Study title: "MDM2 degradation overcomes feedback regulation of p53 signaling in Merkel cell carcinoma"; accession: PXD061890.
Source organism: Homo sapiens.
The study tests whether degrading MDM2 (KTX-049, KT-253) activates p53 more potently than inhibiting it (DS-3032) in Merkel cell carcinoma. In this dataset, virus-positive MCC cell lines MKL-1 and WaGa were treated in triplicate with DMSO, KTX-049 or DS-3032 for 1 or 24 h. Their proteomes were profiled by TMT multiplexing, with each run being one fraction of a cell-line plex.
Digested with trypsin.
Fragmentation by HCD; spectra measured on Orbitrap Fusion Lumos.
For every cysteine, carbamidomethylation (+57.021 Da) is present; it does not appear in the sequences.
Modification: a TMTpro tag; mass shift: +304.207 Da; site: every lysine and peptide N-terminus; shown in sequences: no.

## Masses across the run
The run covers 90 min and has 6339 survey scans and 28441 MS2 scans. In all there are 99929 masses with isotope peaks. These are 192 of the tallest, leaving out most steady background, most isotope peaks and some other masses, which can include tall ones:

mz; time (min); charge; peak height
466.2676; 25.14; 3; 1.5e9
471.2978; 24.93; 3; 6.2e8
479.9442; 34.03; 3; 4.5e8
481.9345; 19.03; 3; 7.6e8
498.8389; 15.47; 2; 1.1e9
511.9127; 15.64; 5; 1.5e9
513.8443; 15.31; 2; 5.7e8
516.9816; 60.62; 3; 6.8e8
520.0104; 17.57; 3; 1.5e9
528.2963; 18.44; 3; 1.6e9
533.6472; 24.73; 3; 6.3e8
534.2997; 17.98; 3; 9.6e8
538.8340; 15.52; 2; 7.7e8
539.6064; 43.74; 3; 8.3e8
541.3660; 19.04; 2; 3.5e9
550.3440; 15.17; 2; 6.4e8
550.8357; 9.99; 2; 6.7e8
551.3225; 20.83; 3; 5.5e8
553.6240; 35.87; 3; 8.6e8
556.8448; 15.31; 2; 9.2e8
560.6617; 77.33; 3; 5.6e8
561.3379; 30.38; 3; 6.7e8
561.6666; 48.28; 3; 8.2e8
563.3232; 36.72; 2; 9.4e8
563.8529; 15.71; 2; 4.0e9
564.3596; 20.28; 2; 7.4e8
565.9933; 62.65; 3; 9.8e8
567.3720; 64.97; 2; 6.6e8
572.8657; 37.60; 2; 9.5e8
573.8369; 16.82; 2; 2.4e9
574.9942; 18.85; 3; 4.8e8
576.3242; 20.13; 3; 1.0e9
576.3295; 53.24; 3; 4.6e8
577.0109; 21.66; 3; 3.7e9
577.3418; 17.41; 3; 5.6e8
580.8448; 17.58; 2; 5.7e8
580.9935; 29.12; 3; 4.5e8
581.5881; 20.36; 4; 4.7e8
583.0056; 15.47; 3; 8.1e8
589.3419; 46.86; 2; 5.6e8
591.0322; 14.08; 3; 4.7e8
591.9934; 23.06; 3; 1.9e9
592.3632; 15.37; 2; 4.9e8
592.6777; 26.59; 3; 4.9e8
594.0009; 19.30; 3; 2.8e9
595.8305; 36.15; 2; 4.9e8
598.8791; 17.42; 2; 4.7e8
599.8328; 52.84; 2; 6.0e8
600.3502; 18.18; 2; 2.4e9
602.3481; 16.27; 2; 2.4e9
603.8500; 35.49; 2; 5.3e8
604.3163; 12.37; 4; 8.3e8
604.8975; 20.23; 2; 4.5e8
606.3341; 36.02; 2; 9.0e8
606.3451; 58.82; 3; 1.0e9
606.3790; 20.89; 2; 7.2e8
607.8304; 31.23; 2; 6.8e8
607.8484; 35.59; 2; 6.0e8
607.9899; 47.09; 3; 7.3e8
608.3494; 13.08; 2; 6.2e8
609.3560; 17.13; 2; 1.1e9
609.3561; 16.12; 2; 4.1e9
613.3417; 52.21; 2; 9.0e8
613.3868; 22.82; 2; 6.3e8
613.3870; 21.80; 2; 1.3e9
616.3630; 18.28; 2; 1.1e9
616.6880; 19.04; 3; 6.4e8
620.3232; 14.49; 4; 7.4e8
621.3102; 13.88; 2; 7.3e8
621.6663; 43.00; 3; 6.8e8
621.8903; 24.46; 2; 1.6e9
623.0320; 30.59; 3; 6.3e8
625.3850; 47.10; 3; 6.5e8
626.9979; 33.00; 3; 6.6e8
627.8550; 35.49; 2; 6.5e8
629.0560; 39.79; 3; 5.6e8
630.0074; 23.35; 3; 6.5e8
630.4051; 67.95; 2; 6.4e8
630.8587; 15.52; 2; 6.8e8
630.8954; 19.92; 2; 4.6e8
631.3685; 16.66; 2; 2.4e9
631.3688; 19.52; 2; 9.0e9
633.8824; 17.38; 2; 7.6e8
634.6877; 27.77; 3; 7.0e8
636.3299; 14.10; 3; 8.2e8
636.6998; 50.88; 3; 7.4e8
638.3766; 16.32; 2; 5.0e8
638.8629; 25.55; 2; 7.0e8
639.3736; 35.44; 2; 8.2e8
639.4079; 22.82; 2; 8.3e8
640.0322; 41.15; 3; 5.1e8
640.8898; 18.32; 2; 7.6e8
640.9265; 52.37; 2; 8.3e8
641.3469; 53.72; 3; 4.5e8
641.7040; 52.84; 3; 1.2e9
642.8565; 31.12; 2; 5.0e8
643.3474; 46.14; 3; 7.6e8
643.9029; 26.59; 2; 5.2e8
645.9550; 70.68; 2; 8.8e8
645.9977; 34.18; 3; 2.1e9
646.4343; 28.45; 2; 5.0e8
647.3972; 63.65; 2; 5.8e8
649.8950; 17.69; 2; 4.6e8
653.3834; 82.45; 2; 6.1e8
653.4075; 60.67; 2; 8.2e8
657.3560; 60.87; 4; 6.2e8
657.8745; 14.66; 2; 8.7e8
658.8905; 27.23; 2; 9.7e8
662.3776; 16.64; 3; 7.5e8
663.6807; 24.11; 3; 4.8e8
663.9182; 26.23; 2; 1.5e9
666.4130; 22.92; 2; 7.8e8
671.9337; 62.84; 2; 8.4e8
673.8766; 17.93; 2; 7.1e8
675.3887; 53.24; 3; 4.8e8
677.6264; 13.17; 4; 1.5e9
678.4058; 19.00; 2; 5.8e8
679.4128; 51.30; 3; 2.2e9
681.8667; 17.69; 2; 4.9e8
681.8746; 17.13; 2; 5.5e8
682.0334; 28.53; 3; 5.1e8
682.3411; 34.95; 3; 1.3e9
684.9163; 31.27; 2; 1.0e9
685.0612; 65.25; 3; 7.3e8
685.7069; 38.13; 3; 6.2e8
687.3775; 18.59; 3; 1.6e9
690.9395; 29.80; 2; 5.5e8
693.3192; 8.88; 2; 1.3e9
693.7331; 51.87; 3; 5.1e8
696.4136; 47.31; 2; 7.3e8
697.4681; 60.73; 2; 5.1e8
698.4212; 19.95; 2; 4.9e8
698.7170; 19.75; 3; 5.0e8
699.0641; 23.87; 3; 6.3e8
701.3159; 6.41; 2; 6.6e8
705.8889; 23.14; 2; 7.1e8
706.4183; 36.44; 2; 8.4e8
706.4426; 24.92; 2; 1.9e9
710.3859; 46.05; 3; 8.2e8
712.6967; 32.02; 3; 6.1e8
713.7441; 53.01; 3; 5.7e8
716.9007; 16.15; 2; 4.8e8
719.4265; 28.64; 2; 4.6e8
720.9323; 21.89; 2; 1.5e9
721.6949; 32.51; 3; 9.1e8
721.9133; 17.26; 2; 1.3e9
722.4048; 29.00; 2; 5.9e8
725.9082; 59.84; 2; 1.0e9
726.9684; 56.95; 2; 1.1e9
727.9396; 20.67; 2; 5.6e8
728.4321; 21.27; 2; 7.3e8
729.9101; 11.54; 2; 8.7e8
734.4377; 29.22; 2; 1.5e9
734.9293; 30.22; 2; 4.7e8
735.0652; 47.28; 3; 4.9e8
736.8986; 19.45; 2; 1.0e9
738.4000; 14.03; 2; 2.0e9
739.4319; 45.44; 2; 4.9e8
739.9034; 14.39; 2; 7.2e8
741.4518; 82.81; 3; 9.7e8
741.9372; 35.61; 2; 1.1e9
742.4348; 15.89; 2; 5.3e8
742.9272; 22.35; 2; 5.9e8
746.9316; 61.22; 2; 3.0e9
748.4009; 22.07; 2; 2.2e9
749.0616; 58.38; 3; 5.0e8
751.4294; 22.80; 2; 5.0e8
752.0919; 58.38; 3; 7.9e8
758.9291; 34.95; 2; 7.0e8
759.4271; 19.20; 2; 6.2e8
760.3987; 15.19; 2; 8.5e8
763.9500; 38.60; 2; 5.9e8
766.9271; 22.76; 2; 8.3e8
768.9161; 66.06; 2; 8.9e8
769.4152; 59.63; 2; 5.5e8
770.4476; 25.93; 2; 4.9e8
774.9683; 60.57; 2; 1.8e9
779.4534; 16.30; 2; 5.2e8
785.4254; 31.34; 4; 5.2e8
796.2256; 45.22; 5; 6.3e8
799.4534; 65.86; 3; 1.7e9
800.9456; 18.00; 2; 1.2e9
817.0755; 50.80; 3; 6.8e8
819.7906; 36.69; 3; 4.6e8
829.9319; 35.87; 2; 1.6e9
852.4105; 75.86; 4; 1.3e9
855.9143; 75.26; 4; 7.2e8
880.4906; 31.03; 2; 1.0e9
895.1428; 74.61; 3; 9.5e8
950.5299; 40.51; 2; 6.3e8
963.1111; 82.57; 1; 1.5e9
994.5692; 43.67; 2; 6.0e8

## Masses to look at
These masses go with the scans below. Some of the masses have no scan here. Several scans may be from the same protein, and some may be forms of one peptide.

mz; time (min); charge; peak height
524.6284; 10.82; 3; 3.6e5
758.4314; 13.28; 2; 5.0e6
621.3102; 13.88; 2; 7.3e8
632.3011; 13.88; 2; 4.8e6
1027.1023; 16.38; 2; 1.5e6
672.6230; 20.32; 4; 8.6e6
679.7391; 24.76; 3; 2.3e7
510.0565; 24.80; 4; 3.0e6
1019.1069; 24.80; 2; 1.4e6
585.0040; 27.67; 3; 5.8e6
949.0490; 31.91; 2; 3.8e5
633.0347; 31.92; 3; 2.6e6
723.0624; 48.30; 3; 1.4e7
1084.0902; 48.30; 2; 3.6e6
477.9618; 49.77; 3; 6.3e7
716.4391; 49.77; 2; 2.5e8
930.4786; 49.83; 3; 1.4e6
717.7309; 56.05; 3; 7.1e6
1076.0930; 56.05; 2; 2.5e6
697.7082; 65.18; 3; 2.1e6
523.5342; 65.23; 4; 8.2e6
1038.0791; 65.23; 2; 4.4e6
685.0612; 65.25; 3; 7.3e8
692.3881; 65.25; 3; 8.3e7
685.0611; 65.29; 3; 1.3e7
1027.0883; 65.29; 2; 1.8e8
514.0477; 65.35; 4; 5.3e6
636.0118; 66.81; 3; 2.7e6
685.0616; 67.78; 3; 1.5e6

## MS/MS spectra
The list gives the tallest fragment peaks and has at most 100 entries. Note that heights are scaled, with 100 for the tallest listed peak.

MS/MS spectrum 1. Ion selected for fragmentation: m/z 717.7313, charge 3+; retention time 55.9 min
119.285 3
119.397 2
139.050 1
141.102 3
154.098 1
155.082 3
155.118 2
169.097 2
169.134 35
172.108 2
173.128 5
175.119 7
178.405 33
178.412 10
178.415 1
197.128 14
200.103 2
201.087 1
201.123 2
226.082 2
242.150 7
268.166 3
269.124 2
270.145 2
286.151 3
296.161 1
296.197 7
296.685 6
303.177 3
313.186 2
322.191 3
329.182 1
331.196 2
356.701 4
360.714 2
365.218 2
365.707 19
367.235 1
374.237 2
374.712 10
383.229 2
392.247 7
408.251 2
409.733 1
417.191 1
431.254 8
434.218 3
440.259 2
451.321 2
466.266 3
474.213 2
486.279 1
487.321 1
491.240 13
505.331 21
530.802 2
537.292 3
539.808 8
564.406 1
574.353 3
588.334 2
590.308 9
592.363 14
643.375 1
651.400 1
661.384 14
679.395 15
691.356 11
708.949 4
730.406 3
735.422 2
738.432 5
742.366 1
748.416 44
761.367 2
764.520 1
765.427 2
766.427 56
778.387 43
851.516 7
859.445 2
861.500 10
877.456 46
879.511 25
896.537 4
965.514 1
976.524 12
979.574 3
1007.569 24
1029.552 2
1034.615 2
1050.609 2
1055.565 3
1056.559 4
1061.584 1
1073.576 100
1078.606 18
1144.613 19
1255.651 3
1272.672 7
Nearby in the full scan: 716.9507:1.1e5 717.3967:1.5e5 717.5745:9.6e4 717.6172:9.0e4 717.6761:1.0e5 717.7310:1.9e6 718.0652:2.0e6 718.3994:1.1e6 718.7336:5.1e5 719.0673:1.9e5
Call: SLSSSLQAPVVSTVGMQR
Assignment confidence: 99%
Source protein: Keratin, type I cytoskeletal 20 (KRT20, P35900) (or a close relative)
Assigned peaks: y1 = 175.119, y2 = 303.177, y3 = 434.218, y4 = 491.240, y5 = 590.308, y6 = 691.356, y7 = 778.387, y8 = 877.456, y9 = 976.524, y10 = 1073.576, y10^2 = 537.292, y11 = 1144.613, y12 = 1272.672, b1 = 392.247, b2 = 505.331, b3 = 592.363, b4 = 679.395, b5 = 766.427, b6 = 879.511, b7 = 1007.569, b8 = 1078.606, y2-NH3 = 286.151, y3-NH3 = 417.191, y4-NH3 = 474.213, y7-NH3 = 761.367, y8-H2O = 859.445, y10-H2O = 1055.565, y10-NH3 = 1056.559, y12-NH3 = 1255.651, b2-H2O = 487.321, b3-H2O = 574.353, b4-H2O = 661.384, b5-H2O = 748.416, b6-H2O = 861.500, b8-NH3 = 1061.584, a4 = 651.400, a5 = 738.432, a6 = 851.516, a7 = 979.574, a8 = 1050.609, int AP-CO = 141.102, int AP = 169.097, int PV-CO = 169.134, int QA-CO = 172.108, int LS-CO = 173.128, int PV = 197.128, int QA = 200.103, int LS = 201.123, int LQ = 242.150, int APV = 268.166, int PVV = 296.197, int LQA = 313.186, int SLQ = 329.182, int APVV = 367.235, int PVVS = 383.229

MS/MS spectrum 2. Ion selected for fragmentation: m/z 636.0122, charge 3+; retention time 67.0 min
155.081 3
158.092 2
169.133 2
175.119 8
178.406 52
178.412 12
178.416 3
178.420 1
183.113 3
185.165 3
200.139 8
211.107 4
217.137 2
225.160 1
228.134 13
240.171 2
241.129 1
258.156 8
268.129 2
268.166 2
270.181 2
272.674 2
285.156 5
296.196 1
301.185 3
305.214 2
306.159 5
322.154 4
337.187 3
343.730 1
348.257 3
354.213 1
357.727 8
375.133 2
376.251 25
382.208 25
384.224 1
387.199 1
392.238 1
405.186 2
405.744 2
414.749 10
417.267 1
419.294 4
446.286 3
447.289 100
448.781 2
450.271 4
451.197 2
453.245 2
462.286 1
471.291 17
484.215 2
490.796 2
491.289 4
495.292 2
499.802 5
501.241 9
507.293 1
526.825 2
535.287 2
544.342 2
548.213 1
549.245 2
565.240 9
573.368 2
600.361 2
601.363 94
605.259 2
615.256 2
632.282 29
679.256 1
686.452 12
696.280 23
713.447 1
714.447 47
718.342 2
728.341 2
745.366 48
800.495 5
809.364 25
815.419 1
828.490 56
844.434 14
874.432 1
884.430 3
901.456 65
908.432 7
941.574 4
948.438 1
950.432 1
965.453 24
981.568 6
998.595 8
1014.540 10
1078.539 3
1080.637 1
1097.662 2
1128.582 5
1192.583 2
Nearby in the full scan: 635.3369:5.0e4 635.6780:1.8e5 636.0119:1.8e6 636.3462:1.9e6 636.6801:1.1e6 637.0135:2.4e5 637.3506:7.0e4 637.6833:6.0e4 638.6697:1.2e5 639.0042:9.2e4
Call: AAPGLNLGVIMNEM[+15.9949]R
Assignment confidence: 98%
Source protein: Keratin, type I cytoskeletal 20 (KRT20, P35900) (or a close relative)
Assigned peaks: y1 = 175.119, y2 = 322.154, y3 = 451.197, y4 = 565.240, y5 = 696.280, y6 = 809.364, y6^2 = 405.186, y7 = 908.432, y8 = 965.453, y9 = 1078.539, y10 = 1192.583, b1 = 376.251, b2 = 447.289, b3 = 544.342, b4 = 601.363, b5 = 714.447, b6 = 828.490, b7 = 941.574, b8 = 998.595, b9 = 1097.662, y1-NH3 = 158.092, y2-CH4SO = 258.156, y3-CH4SO = 387.199, y4-CH4SO = 501.241, y4-NH3 = 548.213, y5-CH4SO = 632.282, y5-NH3 = 679.256, y6-CH4SO = 745.366, y7-CH4SO = 844.434, y8-CH4SO = 901.456, y9-CH4SO = 1014.540, y10-CH4SO = 1128.582, b8-NH3 = 981.568, b9-NH3 = 1080.637, a1 = 348.257, a2 = 419.294, a4 = 573.368, a5 = 686.452, a6 = 800.495, int PG = 155.081, int LN-CO = 200.139, int LN = 228.134, int PGL = 268.166, int LGV = 270.181, int GLN = 285.156, int MNE = 375.133, int PGLN = 382.208, int NLGV = 384.224, int PGLNL = 495.292, intact tag = 305.214

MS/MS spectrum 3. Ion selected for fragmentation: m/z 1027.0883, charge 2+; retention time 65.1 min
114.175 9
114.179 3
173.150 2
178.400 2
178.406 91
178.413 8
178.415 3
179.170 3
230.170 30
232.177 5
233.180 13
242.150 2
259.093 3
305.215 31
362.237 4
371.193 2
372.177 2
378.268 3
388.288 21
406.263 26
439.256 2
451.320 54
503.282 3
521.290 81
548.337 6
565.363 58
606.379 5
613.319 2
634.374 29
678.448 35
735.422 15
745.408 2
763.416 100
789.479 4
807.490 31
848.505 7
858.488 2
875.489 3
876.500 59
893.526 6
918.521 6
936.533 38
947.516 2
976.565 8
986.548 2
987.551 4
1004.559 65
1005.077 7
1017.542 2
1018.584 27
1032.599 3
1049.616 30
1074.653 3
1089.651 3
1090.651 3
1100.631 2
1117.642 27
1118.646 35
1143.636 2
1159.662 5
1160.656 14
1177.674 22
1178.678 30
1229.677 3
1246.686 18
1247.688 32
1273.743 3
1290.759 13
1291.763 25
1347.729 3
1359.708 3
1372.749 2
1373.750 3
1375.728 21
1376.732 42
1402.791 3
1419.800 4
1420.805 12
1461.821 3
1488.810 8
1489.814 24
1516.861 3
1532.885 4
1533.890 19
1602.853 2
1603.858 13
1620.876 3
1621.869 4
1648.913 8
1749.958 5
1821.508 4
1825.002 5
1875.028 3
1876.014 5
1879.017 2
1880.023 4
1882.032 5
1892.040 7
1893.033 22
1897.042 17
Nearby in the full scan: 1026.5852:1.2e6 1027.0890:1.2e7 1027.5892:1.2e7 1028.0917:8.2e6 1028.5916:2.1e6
Call: TDLEIQIEELNK
Assignment confidence: 99%
Source protein: Keratin, type I cytoskeletal 20 (KRT20, P35900) (or a close relative)
Assigned peaks: y1 = 451.320, y2 = 565.363, y3 = 678.448, y4 = 807.490, y5 = 936.533, y6 = 1049.616, y7 = 1177.674, y8 = 1290.759, y9 = 1419.800, y10 = 1532.885, b1 = 406.263, b2 = 521.290, b3 = 634.374, b4 = 763.416, b5 = 876.500, b6 = 1004.559, b7 = 1117.642, b8 = 1246.686, b9 = 1375.728, b10 = 1488.810, b11 = 1602.853, y2-NH3 = 548.337, y4-H2O = 789.479, y5-H2O = 918.521, y6-NH3 = 1032.599, y7-H2O = 1159.662, y7-NH3 = 1160.656, y8-NH3 = 1273.743, b2-H2O = 503.282, b4-H2O = 745.408, b5-H2O = 858.488, b6-H2O = 986.548, a1 = 378.268, a3 = 606.379, a4 = 735.422, a5 = 848.505, a6 = 976.565, a7 = 1089.651, a9 = 1347.729, prec-NH3^2 = 1018.584, int IQ = 242.150, int EE = 259.093, int EIQ = 371.193, int IEE = 372.177, intact tag = 305.215, a7 isotope = 1090.651, b7 isotope = 1118.646, y7 isotope = 1178.678

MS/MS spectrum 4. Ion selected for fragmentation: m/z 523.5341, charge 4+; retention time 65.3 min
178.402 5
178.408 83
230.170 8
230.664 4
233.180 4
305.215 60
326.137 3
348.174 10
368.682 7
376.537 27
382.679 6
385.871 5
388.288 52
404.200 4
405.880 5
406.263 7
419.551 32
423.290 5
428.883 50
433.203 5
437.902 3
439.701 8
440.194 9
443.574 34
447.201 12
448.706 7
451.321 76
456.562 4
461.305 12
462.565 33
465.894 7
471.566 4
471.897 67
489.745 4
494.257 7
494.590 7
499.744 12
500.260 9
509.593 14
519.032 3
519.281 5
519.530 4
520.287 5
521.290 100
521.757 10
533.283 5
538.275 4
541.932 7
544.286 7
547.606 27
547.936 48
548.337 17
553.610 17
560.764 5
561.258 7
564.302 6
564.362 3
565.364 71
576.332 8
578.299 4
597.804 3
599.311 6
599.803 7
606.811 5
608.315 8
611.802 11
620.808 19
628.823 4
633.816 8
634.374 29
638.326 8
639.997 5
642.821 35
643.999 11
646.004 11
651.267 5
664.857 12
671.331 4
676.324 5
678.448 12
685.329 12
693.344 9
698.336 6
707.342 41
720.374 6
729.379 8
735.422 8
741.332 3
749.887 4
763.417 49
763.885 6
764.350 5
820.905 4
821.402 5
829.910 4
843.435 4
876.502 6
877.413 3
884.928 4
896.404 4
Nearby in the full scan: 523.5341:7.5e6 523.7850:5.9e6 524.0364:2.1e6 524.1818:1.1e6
Compared with scan 3, this peptide measures about 37.95 Da heavier. Recurring here: scan 3's b1, b2, b3, b4, b5, y1, y2 and y3.
Call: TDLEIQIEELNK + a calcium ion in place of two protons (+37.947 Da) (site open)
Assignment confidence: 90%
Source protein: Keratin, type I cytoskeletal 20 (KRT20, P35900) (or a close relative)
Assigned peaks: y1 = 451.321, y2 = 565.364, y3 = 678.448, y6^2 = 544.286, y7^2 = 608.315, y8^2 = 664.857, y9^2 = 729.379, y11^2 = 843.435, b1 = 406.263, b2 = 521.290, b3 = 634.374, b4 = 763.417, b5 = 876.502, y2-NH3 = 548.337, y7-H2O^2 = 599.311, y7-NH3^2 = 599.803, y9-H2O^2 = 720.374, a4 = 735.422, prec-H2O^4 = 519.032, prec-NH3^4 = 519.281, intact tag = 305.215, prec-NH3^4 isotope = 519.530

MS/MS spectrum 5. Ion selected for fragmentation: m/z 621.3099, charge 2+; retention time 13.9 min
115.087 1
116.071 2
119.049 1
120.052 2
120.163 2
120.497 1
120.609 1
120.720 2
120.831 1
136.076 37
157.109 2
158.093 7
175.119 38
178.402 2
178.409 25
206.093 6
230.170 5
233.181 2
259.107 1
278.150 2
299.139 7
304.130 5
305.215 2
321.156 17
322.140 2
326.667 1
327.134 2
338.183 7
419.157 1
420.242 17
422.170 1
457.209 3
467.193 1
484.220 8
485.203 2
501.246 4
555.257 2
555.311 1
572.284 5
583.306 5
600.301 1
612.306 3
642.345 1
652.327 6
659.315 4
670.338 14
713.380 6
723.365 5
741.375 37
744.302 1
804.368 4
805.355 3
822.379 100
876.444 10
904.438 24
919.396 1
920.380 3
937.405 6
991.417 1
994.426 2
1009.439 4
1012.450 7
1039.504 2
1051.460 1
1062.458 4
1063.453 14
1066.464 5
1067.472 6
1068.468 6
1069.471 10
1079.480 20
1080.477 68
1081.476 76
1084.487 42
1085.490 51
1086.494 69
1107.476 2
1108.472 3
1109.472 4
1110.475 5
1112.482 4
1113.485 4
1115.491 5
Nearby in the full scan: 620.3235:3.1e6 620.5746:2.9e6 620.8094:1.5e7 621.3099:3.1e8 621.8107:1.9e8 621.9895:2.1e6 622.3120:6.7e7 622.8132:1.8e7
Call: DYSAYYR
Assignment confidence: 99%
Source protein: Keratin, type I cytoskeletal 20 (KRT20, P35900) (or a close relative)
Assigned peaks: y1 = 175.119, y2 = 338.183, y3 = 501.246, y4 = 572.284, y5 = 659.315, y6 = 822.379, b1 = 420.242, b2 = 583.306, b3 = 670.338, b4 = 741.375, b5 = 904.438, y1-H2O = 157.109, y1-NH3 = 158.093, y2-NH3 = 321.156, y3-NH3 = 484.220, y4-NH3 = 555.257, y6-H2O = 804.368, y6-NH3 = 805.355, b3-H2O = 652.327, b4-H2O = 723.365, a2 = 555.311, a3 = 642.345, a4 = 713.380, a5 = 876.444, prec-H2O^2 = 612.306, int YSA-H2O = 304.130, int YSA = 322.140, int YSAY = 485.203, imm(Y) = 136.076, intact tag = 305.215

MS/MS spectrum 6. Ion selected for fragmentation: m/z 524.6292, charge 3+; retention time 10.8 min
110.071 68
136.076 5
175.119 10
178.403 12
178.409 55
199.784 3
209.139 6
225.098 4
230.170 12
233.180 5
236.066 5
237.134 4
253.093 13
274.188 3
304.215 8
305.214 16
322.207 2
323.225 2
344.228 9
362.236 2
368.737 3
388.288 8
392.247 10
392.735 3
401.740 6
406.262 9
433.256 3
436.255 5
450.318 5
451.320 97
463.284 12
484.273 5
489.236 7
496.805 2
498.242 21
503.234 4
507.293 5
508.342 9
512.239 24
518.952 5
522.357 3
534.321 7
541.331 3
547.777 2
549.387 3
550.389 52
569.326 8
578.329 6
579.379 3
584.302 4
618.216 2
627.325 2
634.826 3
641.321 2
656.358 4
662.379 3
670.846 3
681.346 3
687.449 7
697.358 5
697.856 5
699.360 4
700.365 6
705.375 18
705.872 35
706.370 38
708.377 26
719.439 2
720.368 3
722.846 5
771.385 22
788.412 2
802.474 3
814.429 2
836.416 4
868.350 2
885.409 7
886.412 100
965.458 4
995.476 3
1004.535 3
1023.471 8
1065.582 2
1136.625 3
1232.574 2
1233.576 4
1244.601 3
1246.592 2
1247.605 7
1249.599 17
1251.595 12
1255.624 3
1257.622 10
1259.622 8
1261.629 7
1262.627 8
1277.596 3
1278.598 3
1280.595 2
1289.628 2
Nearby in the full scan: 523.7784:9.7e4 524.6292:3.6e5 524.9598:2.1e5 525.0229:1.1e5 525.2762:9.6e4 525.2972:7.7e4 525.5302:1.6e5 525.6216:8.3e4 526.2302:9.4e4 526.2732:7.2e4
Call: MAAEEEKR
Assignment confidence: 90%
Source protein: Adenylosuccinate lyase (ADSL, P30566)
Assigned peaks: y1 = 175.119, y2^2 = 304.215, y3^2 = 368.737, y4^2 = 433.256, y6 = 1065.582, y7 = 1136.625, b1 = 436.255, b2 = 507.293, b3 = 578.329, b5 = 836.416, b6 = 965.458, y3-NH3 = 719.439, prec-NH3^3 = 518.952, intact tag = 305.214
Apparently also in the isolation window: TYSDDHVK, charge 3, m/z 524.96; its peaks: y1 = 451.320, y2 = 550.389, b2 = 569.326, b3 = 656.358, y3 = 687.449, b4 = 771.385, y4 = 802.474, b5 = 886.412, y6 = 1004.535, b6 = 1023.471

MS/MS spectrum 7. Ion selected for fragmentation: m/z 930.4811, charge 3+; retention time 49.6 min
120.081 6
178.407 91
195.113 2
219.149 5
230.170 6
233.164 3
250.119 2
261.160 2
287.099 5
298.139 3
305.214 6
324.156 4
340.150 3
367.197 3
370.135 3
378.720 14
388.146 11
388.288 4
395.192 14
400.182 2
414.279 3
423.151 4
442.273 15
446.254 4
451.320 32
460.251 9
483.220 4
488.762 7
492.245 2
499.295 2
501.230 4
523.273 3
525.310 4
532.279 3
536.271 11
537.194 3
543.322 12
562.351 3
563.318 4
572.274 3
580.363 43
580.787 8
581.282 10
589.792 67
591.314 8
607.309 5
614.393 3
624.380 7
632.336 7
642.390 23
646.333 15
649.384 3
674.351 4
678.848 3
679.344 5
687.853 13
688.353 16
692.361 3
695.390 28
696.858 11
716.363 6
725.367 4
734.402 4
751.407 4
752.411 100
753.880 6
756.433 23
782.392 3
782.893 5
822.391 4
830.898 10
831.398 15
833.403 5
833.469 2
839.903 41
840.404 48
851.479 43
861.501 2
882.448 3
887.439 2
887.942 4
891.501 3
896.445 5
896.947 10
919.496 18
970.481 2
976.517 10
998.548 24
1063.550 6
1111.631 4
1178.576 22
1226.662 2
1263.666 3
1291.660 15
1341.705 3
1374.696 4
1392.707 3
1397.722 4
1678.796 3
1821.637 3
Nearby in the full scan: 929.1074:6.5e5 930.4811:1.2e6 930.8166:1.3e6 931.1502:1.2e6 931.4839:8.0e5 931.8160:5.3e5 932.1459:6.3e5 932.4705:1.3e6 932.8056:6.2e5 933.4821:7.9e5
Call: HTVNYGSDLTGGGDLFVGN[+0.9840]EK
Assignment confidence: 99%
Source protein: Keratin, type I cytoskeletal 20 (KRT20, P35900) (or a close relative)
Assigned peaks: y1 = 451.320, y2 = 580.363, y3 = 695.390, y4 = 752.411, y5 = 851.479, y6 = 998.548, y7 = 1111.631, y8 = 1226.662, y11 = 1397.722, b1 = 442.273, b2 = 543.322, b3 = 642.390, b4 = 756.433, b4^2 = 378.720, b5 = 919.496, b5^2 = 460.251, b6 = 976.517, b6^2 = 488.762, b7 = 1063.550, b7^2 = 532.279, b8 = 1178.576, b8^2 = 589.792, b9 = 1291.660, b9^2 = 646.333, b10 = 1392.707, b10^2 = 696.858, b11^2 = 725.367, b12^2 = 753.880, b13^2 = 782.392, b14 = 1678.796, b14^2 = 839.903, b15^2 = 896.445, y2-H2O = 562.351, y4-H2O = 734.402, y5-H2O = 833.469, b2-H2O = 525.310, b3-H2O = 624.380, b7-H2O^2 = 523.273, b8-H2O^2 = 580.787, b8-NH3^2 = 581.282, b10-H2O = 1374.696, b10-H2O^2 = 687.853, b11-H2O^2 = 716.363, b14-H2O^2 = 830.898, b15-H2O^2 = 887.439, a1 = 414.279, a3 = 614.393, a5 = 891.501, a9 = 1263.666, int LF-CO = 233.164, int LF = 261.160, int GGGD = 287.099, int YGSD = 423.151, imm(F) = 120.081, intact tag = 305.214, b10-H2O^2 isotope = 688.353, b13^2 isotope = 782.893, b14-H2O^2 isotope = 831.398, b14^2 isotope = 840.404, b15-H2O^2 isotope = 887.942, b15^2 isotope = 896.947

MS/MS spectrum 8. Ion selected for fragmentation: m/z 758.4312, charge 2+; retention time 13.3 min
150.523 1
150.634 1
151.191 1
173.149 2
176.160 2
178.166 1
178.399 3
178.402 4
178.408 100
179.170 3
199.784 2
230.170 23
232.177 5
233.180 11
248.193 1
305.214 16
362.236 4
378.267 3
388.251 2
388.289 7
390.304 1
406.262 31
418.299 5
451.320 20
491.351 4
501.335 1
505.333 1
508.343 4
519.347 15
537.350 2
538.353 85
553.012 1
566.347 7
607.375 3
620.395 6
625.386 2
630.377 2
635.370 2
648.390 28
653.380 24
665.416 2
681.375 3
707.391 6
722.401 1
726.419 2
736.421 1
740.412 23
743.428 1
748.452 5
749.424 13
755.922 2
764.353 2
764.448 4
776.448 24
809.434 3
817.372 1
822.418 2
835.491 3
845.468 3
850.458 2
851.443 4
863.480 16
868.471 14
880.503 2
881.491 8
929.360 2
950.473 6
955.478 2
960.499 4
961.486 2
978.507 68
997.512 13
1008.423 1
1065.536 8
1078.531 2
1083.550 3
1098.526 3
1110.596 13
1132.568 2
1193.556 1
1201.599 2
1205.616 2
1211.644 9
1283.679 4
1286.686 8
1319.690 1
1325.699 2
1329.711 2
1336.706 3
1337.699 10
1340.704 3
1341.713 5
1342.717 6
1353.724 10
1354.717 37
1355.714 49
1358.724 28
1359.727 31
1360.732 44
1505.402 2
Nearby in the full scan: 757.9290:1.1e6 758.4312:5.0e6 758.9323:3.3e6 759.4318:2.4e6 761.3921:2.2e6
Call: TLEQSN[+0.9840]SK
Assignment confidence: 99%
Source protein: Keratin, type I cytoskeletal 20 (KRT20, P35900) (or a close relative)
Assigned peaks: y1 = 451.320, y2 = 538.353, y3 = 653.380, y4 = 740.412, y5 = 868.471, y6 = 997.512, y7 = 1110.596, b1 = 406.262, b2 = 519.347, b3 = 648.390, b4 = 776.448, b5 = 863.480, b6 = 978.507, b7 = 1065.536, y3-H2O = 635.370, y4-H2O = 722.401, y5-H2O = 850.458, y5-NH3 = 851.443, b2-H2O = 501.335, b3-H2O = 630.377, b5-H2O = 845.468, b6-H2O = 960.499, b6-NH3 = 961.486, a1 = 378.267, a2 = 491.351, a3 = 620.395, a4 = 748.452, a5 = 835.491, prec-H2O^2 = 749.424, intact tag = 305.214

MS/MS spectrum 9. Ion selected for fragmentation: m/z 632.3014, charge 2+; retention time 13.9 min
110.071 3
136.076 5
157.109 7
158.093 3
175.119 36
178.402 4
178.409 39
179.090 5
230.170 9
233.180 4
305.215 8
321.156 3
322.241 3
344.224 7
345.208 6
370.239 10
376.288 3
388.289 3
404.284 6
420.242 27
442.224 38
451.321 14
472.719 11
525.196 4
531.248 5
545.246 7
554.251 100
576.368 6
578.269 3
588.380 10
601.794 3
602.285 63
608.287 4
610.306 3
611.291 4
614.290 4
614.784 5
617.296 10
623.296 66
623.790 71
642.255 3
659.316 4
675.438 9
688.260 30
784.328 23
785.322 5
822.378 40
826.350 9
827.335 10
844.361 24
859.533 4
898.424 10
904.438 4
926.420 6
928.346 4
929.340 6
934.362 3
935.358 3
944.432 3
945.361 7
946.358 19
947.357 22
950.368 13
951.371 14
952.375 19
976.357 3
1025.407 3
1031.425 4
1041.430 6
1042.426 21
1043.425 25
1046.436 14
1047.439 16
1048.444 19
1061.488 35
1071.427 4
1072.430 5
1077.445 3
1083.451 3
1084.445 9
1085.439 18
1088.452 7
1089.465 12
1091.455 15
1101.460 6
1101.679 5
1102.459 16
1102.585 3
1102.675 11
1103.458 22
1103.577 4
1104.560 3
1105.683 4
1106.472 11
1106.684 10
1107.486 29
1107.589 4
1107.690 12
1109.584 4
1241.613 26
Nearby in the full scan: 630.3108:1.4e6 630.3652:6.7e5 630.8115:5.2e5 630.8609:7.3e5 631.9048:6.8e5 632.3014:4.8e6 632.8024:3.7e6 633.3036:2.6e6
Relative to scan 5, this peptide measures about 21.98 Da heavier. Shared peaks include that scan's y1, y5 and y6. Moved by the same mass: that scan's b1 to 442.224, b5 to 926.420.
Call: DYSAYYR + a sodium ion in place of a proton (+21.982 Da) (site open)
Assignment confidence: 55%
Source protein: Keratin, type I cytoskeletal 20 (KRT20, P35900) (or a close relative), if the peptide is right
Assigned peaks: y1 = 175.119, y5 = 659.316, y6 = 822.378, b1 = 442.224, b5 = 926.420, y1-H2O = 157.109, y1-NH3 = 158.093, y2-NH3 = 321.156, a5 = 898.424, prec-H2O^2 = 623.296, prec-NH3^2 = 623.790, imm(Y) = 136.076, intact tag = 305.215

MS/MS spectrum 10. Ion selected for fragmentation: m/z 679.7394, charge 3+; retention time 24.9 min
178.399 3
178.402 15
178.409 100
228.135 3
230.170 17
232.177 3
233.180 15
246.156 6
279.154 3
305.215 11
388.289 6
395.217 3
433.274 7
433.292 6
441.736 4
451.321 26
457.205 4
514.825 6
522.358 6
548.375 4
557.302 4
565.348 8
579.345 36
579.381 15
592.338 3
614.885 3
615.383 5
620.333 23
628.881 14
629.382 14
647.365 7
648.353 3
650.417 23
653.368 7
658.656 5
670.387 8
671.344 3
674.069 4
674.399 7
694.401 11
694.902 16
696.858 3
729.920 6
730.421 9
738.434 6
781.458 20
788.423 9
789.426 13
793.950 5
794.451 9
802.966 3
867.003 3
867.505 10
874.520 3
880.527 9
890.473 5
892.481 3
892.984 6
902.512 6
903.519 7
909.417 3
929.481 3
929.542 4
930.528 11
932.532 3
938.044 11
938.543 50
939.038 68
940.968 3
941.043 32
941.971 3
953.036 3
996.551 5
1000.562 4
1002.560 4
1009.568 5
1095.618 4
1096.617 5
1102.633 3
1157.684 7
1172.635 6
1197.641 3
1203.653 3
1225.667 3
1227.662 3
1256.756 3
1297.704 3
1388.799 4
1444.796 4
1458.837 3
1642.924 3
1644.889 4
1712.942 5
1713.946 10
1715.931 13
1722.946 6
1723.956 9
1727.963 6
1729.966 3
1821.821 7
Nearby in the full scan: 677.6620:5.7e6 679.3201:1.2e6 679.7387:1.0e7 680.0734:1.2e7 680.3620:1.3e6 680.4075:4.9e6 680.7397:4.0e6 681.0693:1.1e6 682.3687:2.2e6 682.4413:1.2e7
Call: QKYEVMAQK
Assignment confidence: 99%
Source protein: Keratin, type I cytoskeletal 20 (KRT20, P35900) (or a close relative)
Assigned peaks: y1 = 451.321, y2 = 579.381, y3 = 650.417, y4 = 781.458, y5 = 880.527, y6 = 1009.568, y7 = 1172.635, y8^2 = 802.966, b1 = 433.274, b2^2 = 433.292, b3^2 = 514.825, b4 = 1157.684, b4^2 = 579.345, b5 = 1256.756, b5^2 = 628.881, b6^2 = 694.401, b7 = 1458.837, b7^2 = 729.920, b8^2 = 793.950, y8-NH3^2 = 794.451, prec-NH3^3 = 674.069, intact tag = 305.215, b5^2 isotope = 629.382, prec-NH3^3 isotope = 674.399, b6^2 isotope = 694.902, b7^2 isotope = 730.421

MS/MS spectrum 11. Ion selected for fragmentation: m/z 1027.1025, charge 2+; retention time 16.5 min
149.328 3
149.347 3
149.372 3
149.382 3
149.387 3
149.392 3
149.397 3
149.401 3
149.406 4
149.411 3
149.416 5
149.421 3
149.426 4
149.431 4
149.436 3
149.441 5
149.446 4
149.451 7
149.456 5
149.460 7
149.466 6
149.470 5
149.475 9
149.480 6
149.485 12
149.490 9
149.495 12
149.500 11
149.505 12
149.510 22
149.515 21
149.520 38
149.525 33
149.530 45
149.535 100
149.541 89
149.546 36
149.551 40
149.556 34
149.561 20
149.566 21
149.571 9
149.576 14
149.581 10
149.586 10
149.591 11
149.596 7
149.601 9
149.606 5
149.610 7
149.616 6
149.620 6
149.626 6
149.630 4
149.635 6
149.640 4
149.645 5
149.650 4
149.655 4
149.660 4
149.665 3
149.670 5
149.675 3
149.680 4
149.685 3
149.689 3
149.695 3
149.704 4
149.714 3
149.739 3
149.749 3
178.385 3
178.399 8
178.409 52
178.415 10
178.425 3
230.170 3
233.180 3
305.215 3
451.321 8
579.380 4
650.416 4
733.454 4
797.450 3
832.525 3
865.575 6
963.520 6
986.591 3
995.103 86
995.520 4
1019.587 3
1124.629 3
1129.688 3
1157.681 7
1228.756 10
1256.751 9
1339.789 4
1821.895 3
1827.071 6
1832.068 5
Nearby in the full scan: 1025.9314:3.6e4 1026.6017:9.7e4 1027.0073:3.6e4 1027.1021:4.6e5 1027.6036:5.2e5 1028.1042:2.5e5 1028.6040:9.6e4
Relative to scan 10, the neutral mass is about 15.99 Da heavier. Recurring here: scan 10's b4, b5, y1, y2 and y3. Shifted by that mass: scan 10's y4 to 797.450.
Call: QKYEVM[+15.9949]AQK
Assignment confidence: 90%
Source protein: Keratin, type I cytoskeletal 20 (KRT20, P35900) (or a close relative)
Assigned peaks: y1 = 451.321, y2 = 579.380, y3 = 650.416, y4 = 797.450, b2 = 865.575, b4 = 1157.681, b5 = 1256.751, y4-CH4SO = 733.454, y5-CH4SO = 832.525, y7-CH4SO = 1124.629, b6-CH4SO = 1339.789, a4 = 1129.688, a5 = 1228.756, prec-CH4SO^2 = 995.103, intact tag = 305.215

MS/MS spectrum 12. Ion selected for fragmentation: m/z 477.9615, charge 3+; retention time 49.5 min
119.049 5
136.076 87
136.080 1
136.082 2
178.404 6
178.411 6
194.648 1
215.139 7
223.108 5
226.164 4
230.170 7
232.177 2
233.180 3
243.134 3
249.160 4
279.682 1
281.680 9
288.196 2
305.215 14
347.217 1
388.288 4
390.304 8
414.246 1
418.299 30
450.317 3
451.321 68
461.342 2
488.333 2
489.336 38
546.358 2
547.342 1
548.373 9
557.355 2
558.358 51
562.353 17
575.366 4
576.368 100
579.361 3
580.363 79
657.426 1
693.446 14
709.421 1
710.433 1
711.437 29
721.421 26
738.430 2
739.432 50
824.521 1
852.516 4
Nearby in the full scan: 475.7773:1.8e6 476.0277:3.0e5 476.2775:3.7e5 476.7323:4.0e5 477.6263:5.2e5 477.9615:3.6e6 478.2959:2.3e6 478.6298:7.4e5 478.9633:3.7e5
Call: LASYLEK
Assignment confidence: 98%
Source protein: Keratin, type I cytoskeletal 20 (KRT20, P35900) (or a close relative)
Assigned peaks: y1 = 451.321, y1^2 = 226.164, y2 = 580.363, y3 = 693.446, b1 = 418.299, b2 = 489.336, b3 = 576.368, b4 = 739.432, b5 = 852.516, y2-H2O = 562.353, y2-H2O^2 = 281.680, b3-H2O = 558.358, b4-H2O = 721.421, a1 = 390.304, a2 = 461.342, a3 = 548.373, a4 = 711.437, a5 = 824.521, int LE-CO = 215.139, int LE = 243.134, imm(Y) = 136.076, intact tag = 305.215

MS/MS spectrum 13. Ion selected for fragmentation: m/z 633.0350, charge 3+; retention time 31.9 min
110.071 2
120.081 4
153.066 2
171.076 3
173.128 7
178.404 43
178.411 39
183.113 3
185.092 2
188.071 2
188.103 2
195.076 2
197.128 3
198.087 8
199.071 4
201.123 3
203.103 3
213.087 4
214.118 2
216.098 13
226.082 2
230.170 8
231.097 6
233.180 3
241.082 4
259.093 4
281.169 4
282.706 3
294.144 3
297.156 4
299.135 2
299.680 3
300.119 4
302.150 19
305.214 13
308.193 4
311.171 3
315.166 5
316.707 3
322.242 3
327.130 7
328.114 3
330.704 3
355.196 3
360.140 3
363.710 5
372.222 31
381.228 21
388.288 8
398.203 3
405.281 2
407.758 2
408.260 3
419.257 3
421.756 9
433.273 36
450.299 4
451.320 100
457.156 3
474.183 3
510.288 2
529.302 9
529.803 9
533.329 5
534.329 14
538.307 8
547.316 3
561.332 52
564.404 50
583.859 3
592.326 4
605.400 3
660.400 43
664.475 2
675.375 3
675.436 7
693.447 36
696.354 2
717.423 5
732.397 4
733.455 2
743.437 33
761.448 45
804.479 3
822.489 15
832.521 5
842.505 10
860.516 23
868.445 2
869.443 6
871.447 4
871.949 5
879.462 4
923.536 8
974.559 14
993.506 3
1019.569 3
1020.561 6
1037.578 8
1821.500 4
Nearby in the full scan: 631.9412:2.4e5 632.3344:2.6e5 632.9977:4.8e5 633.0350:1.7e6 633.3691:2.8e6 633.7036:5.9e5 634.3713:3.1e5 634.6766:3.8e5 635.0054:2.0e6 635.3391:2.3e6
Call: QQVTVNTEELK
Assignment confidence: 99%
Source protein: Keratin, type I cytoskeletal 20 (KRT20, P35900) (or a close relative)
Assigned peaks: y1 = 451.320, y2 = 564.404, y2^2 = 282.706, y3 = 693.447, y4 = 822.489, y5 = 923.536, y6 = 1037.578, b1 = 433.273, b2 = 561.332, b3 = 660.400, b4 = 761.448, b5 = 860.516, b6 = 974.559, y3-H2O = 675.436, y4-H2O = 804.479, y6-H2O = 1019.569, y6-NH3 = 1020.561, y6-H2O^2 = 510.288, b4-H2O = 743.437, b5-H2O = 842.505, a1 = 405.281, a4 = 733.455, a5 = 832.521, int VT-CO = 173.128, int VT-H2O = 183.113, int NT-CO = 188.103, int NT-H2O = 198.087, int VT = 201.123, int TE-CO = 203.103, int TE-H2O = 213.087, int VN = 214.118, int NT = 216.098, int TE = 231.097, int EE-H2O = 241.082, int EE = 259.093, int TVN-H2O = 297.156, int TVN = 315.166, int TEE = 360.140, int NTEE = 474.183, intact tag = 305.214

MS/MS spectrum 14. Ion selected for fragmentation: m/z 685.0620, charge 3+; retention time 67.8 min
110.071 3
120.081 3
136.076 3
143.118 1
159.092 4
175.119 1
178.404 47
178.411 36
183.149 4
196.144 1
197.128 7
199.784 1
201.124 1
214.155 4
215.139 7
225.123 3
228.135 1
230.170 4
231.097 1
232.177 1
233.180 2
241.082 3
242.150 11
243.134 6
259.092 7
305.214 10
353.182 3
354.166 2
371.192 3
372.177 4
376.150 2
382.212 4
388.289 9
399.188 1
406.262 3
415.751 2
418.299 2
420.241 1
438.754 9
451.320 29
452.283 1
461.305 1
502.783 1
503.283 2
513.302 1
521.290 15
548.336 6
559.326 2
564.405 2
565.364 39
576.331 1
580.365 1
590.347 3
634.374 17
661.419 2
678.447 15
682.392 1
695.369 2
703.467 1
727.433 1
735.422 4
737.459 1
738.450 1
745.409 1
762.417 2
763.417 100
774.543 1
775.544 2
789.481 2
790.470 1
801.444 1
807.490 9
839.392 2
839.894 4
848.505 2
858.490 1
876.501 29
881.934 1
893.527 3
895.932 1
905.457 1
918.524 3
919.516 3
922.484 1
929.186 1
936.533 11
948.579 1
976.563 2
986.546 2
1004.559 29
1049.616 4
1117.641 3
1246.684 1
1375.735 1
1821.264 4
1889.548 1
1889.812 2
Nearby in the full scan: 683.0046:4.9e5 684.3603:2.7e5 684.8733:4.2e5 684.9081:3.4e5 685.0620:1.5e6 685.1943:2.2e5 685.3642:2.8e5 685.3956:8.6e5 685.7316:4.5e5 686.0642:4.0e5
The same neutral mass as scan 3, at another charge, but 3 min later. Recurring here: scan 3's b8, b9, y1, y2, y3, y4, y5 and y6.
Call: TDLEIQIEELNK
Assignment confidence: 99%
Source protein: Keratin, type I cytoskeletal 20 (KRT20, P35900) (or a close relative)
Assigned peaks: y1 = 451.320, y2 = 565.364, y3 = 678.447, y4 = 807.490, y5 = 936.533, y6 = 1049.616, b1 = 406.262, b2 = 521.290, b3 = 634.374, b4 = 763.417, b5 = 876.501, b6 = 1004.559, b7 = 1117.641, b8 = 1246.684, b9 = 1375.735, y2-NH3 = 548.336, y3-NH3 = 661.419, y4-H2O = 789.481, y4-NH3 = 790.470, y5-H2O = 918.524, b2-H2O = 503.283, b4-H2O = 745.409, b5-H2O = 858.490, b6-H2O = 986.546, a4 = 735.422, a5 = 848.505, a6 = 976.563, int IQ-CO = 214.155, int LE-CO = 215.139, int LE-H2O = 225.123, int LN = 228.135, int EE-CO = 231.097, int EE-H2O = 241.082, int IQ = 242.150, int LE = 243.134, int EE = 259.092, int EIQ-H2O = 353.182, int IEE-H2O = 354.166, int EIQ = 371.192, int IEE = 372.177, intact tag = 305.214

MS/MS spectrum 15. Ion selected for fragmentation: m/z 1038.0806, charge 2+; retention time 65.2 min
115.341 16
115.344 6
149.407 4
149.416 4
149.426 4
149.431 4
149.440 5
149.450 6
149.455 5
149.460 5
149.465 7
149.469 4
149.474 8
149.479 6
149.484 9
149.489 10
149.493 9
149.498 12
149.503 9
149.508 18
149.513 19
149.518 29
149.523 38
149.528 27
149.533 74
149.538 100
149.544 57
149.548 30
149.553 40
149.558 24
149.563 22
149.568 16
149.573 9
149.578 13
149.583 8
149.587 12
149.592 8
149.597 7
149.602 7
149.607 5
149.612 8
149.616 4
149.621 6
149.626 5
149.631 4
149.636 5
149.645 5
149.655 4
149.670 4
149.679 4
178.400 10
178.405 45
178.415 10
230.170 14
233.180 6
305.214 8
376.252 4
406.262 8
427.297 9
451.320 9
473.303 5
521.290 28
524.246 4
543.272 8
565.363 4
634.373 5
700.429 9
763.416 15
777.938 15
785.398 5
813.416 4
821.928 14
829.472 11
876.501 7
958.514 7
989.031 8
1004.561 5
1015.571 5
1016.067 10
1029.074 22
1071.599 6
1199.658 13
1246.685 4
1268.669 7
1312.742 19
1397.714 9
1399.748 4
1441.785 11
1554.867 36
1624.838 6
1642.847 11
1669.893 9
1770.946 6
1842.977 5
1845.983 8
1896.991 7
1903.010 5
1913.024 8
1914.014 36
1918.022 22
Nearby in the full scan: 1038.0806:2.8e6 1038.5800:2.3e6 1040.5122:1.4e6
Against scan 14, the neutral mass is about 21.98 Da heavier. Shared peaks include that scan's b2, b3, b4, b5, b6, b8, y1 and y2. Shifted by that mass: that scan's b9 to 1397.714, y4 to 829.472, y5 to 958.514, y6 to 1071.599.
Call: TDLEIQIEELNK and a sodium ion in place of a proton (+21.982 Da), position not fixed by the fragments
Assignment confidence: 90%
Source protein: Keratin, type I cytoskeletal 20 (KRT20, P35900) (or a close relative)
Assigned peaks: y1 = 451.320, y2 = 565.363, y4 = 829.472, y5 = 958.514, y6 = 1071.599, y7 = 1199.658, y8 = 1312.742, y9 = 1441.785, y10 = 1554.867, y10^2 = 777.938, y11 = 1669.893, b1 = 406.262, b2 = 521.290, b3 = 634.373, b4 = 763.416, b5 = 876.501, b6 = 1004.561, b8 = 1246.685, b9 = 1397.714, b11 = 1624.838, prec-H2O^2 = 1029.074, intact tag = 305.214

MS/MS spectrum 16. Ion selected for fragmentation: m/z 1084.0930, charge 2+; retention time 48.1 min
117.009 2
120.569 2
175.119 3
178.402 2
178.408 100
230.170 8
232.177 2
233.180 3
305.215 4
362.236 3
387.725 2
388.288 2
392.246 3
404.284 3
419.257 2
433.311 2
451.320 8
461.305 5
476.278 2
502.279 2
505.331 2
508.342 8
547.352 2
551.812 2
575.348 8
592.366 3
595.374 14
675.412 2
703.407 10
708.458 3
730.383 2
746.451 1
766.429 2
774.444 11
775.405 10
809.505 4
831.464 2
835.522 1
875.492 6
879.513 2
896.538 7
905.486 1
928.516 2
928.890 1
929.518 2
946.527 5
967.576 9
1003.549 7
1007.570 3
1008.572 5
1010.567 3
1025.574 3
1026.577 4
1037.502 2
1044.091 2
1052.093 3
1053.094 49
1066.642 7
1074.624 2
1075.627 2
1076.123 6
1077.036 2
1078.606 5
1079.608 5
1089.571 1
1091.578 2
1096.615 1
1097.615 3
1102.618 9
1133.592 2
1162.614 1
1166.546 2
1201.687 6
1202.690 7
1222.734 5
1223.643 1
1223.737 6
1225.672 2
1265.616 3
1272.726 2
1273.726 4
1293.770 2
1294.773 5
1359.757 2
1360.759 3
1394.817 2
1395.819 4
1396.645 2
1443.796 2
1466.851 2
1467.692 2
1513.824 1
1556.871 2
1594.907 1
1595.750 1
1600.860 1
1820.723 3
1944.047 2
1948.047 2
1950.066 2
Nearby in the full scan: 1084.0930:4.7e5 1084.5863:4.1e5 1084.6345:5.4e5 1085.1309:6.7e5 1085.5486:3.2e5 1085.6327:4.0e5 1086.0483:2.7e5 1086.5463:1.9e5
Relative to scan 1, the neutral mass is about 16.00 Da heavier. Recurring here: that scan's b1, b2, b3, b5, b6, b7, b8 and y1. Moved by the same mass: that scan's y10 to 1089.571.
Call: SLSSSLQAPVVSTVGM[+15.9949]QR
Assignment confidence: 90%
Source protein: Keratin, type I cytoskeletal 20 (KRT20, P35900) (or a close relative)
Assigned peaks: y1 = 175.119, y10 = 1089.571, b1 = 392.246, b2 = 505.331, b3 = 592.366, b5 = 766.429, b6 = 879.513, b7 = 1007.570, b8 = 1078.606, y7-CH4SO = 730.383, y9-CH4SO = 928.516, y10-CH4SO = 1025.574, y11-CH4SO = 1096.615, b12-NH3 = 1443.796, prec-CH4SO^2 = 1052.093, intact tag = 305.215, y9-CH4SO isotope = 929.518, b8 isotope = 1079.608
Apparently also in the isolation window: GVNQATAGVVASTISGK, charge 2, m/z 1084.63; its peaks: y1 = 451.320, b2 = 461.305, y2 = 508.342, b3 = 575.348, y3 = 595.374, b4 = 703.407, y4 = 708.458, b5 = 774.444, y5 = 809.505, b6 = 875.492, y6 = 896.538, b7 = 946.527, y7 = 967.576, b8 = 1003.549, y8 = 1066.642, b9 = 1102.618, b10 = 1201.687, y10 = 1222.734, b11 = 1272.726, y11 = 1293.770, b12 = 1359.757, y12 = 1394.817

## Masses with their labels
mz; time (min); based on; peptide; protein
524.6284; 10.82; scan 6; MAAEEEKR; ADSL
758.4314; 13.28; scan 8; TLEQSN[+0.9840]SK; KRT20 (or a close relative)
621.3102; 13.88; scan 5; DYSAYYR; KRT20 (or a close relative)
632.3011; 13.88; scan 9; DYSAYYR and a sodium ion in place of a proton (+21.982 Da), position not fixed by the fragments (uncertain); KRT20 (or a close relative), if the peptide is right
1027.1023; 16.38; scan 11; QKYEVM[+15.9949]AQK; KRT20 (or a close relative)
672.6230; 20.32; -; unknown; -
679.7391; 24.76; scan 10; QKYEVMAQK; KRT20 (or a close relative)
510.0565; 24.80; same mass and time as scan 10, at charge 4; QKYEVMAQK; KRT20 (or a close relative)
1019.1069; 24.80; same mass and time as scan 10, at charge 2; QKYEVMAQK; KRT20 (or a close relative)
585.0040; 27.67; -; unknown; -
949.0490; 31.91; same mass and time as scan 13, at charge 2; QQVTVNTEELK; KRT20 (or a close relative)
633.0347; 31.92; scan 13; QQVTVNTEELK; KRT20 (or a close relative)
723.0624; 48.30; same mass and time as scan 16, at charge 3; SLSSSLQAPVVSTVGM[+15.9949]QR; KRT20 (or a close relative)
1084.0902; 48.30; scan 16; SLSSSLQAPVVSTVGM[+15.9949]QR; KRT20 (or a close relative)
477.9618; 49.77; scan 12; LASYLEK; KRT20 (or a close relative)
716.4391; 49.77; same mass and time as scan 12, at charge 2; LASYLEK; KRT20 (or a close relative)
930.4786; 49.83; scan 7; HTVNYGSDLTGGGDLFVGN[+0.9840]EK; KRT20 (or a close relative)
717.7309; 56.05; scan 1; SLSSSLQAPVVSTVGMQR; KRT20 (or a close relative)
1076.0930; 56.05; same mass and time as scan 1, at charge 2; SLSSSLQAPVVSTVGMQR; KRT20 (or a close relative)
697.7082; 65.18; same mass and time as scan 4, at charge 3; TDLEIQIEELNK and a calcium ion in place of two protons (+37.947 Da), position not fixed by the fragments; KRT20 (or a close relative)
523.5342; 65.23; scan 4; TDLEIQIEELNK + a calcium ion in place of two protons (+37.947 Da) (site open); KRT20 (or a close relative)
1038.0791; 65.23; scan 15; TDLEIQIEELNK with a sodium ion in place of a proton (+21.982 Da); the site is not settled; KRT20 (or a close relative)
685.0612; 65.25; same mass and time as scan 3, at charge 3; TDLEIQIEELNK; KRT20 (or a close relative)
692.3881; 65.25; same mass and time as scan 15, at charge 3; TDLEIQIEELNK + a sodium ion in place of a proton (+21.982 Da) (site open); KRT20 (or a close relative)
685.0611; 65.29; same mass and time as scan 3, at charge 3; TDLEIQIEELNK; KRT20 (or a close relative)
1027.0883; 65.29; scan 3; TDLEIQIEELNK; KRT20 (or a close relative)
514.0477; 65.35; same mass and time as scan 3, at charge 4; TDLEIQIEELNK; KRT20 (or a close relative)
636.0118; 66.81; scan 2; AAPGLNLGVIMNEM[+15.9949]R; KRT20 (or a close relative)
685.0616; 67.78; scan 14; TDLEIQIEELNK; KRT20 (or a close relative)

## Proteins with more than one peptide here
- Scans 1, 2, 3, 4, 5, 7, 8, 10, 11, 12, 13, 14, 15 and 16: 9 peptides of Keratin, type I cytoskeletal 20 (KRT20, P35900). These scans cover residues 11-28, 51-71, 81-87, 90-97, 116-122, 188-199, 229-252 and 270-280 of its 424 residues. 1 of the peptides could also come from a close relative. Scan 9 may belong here too.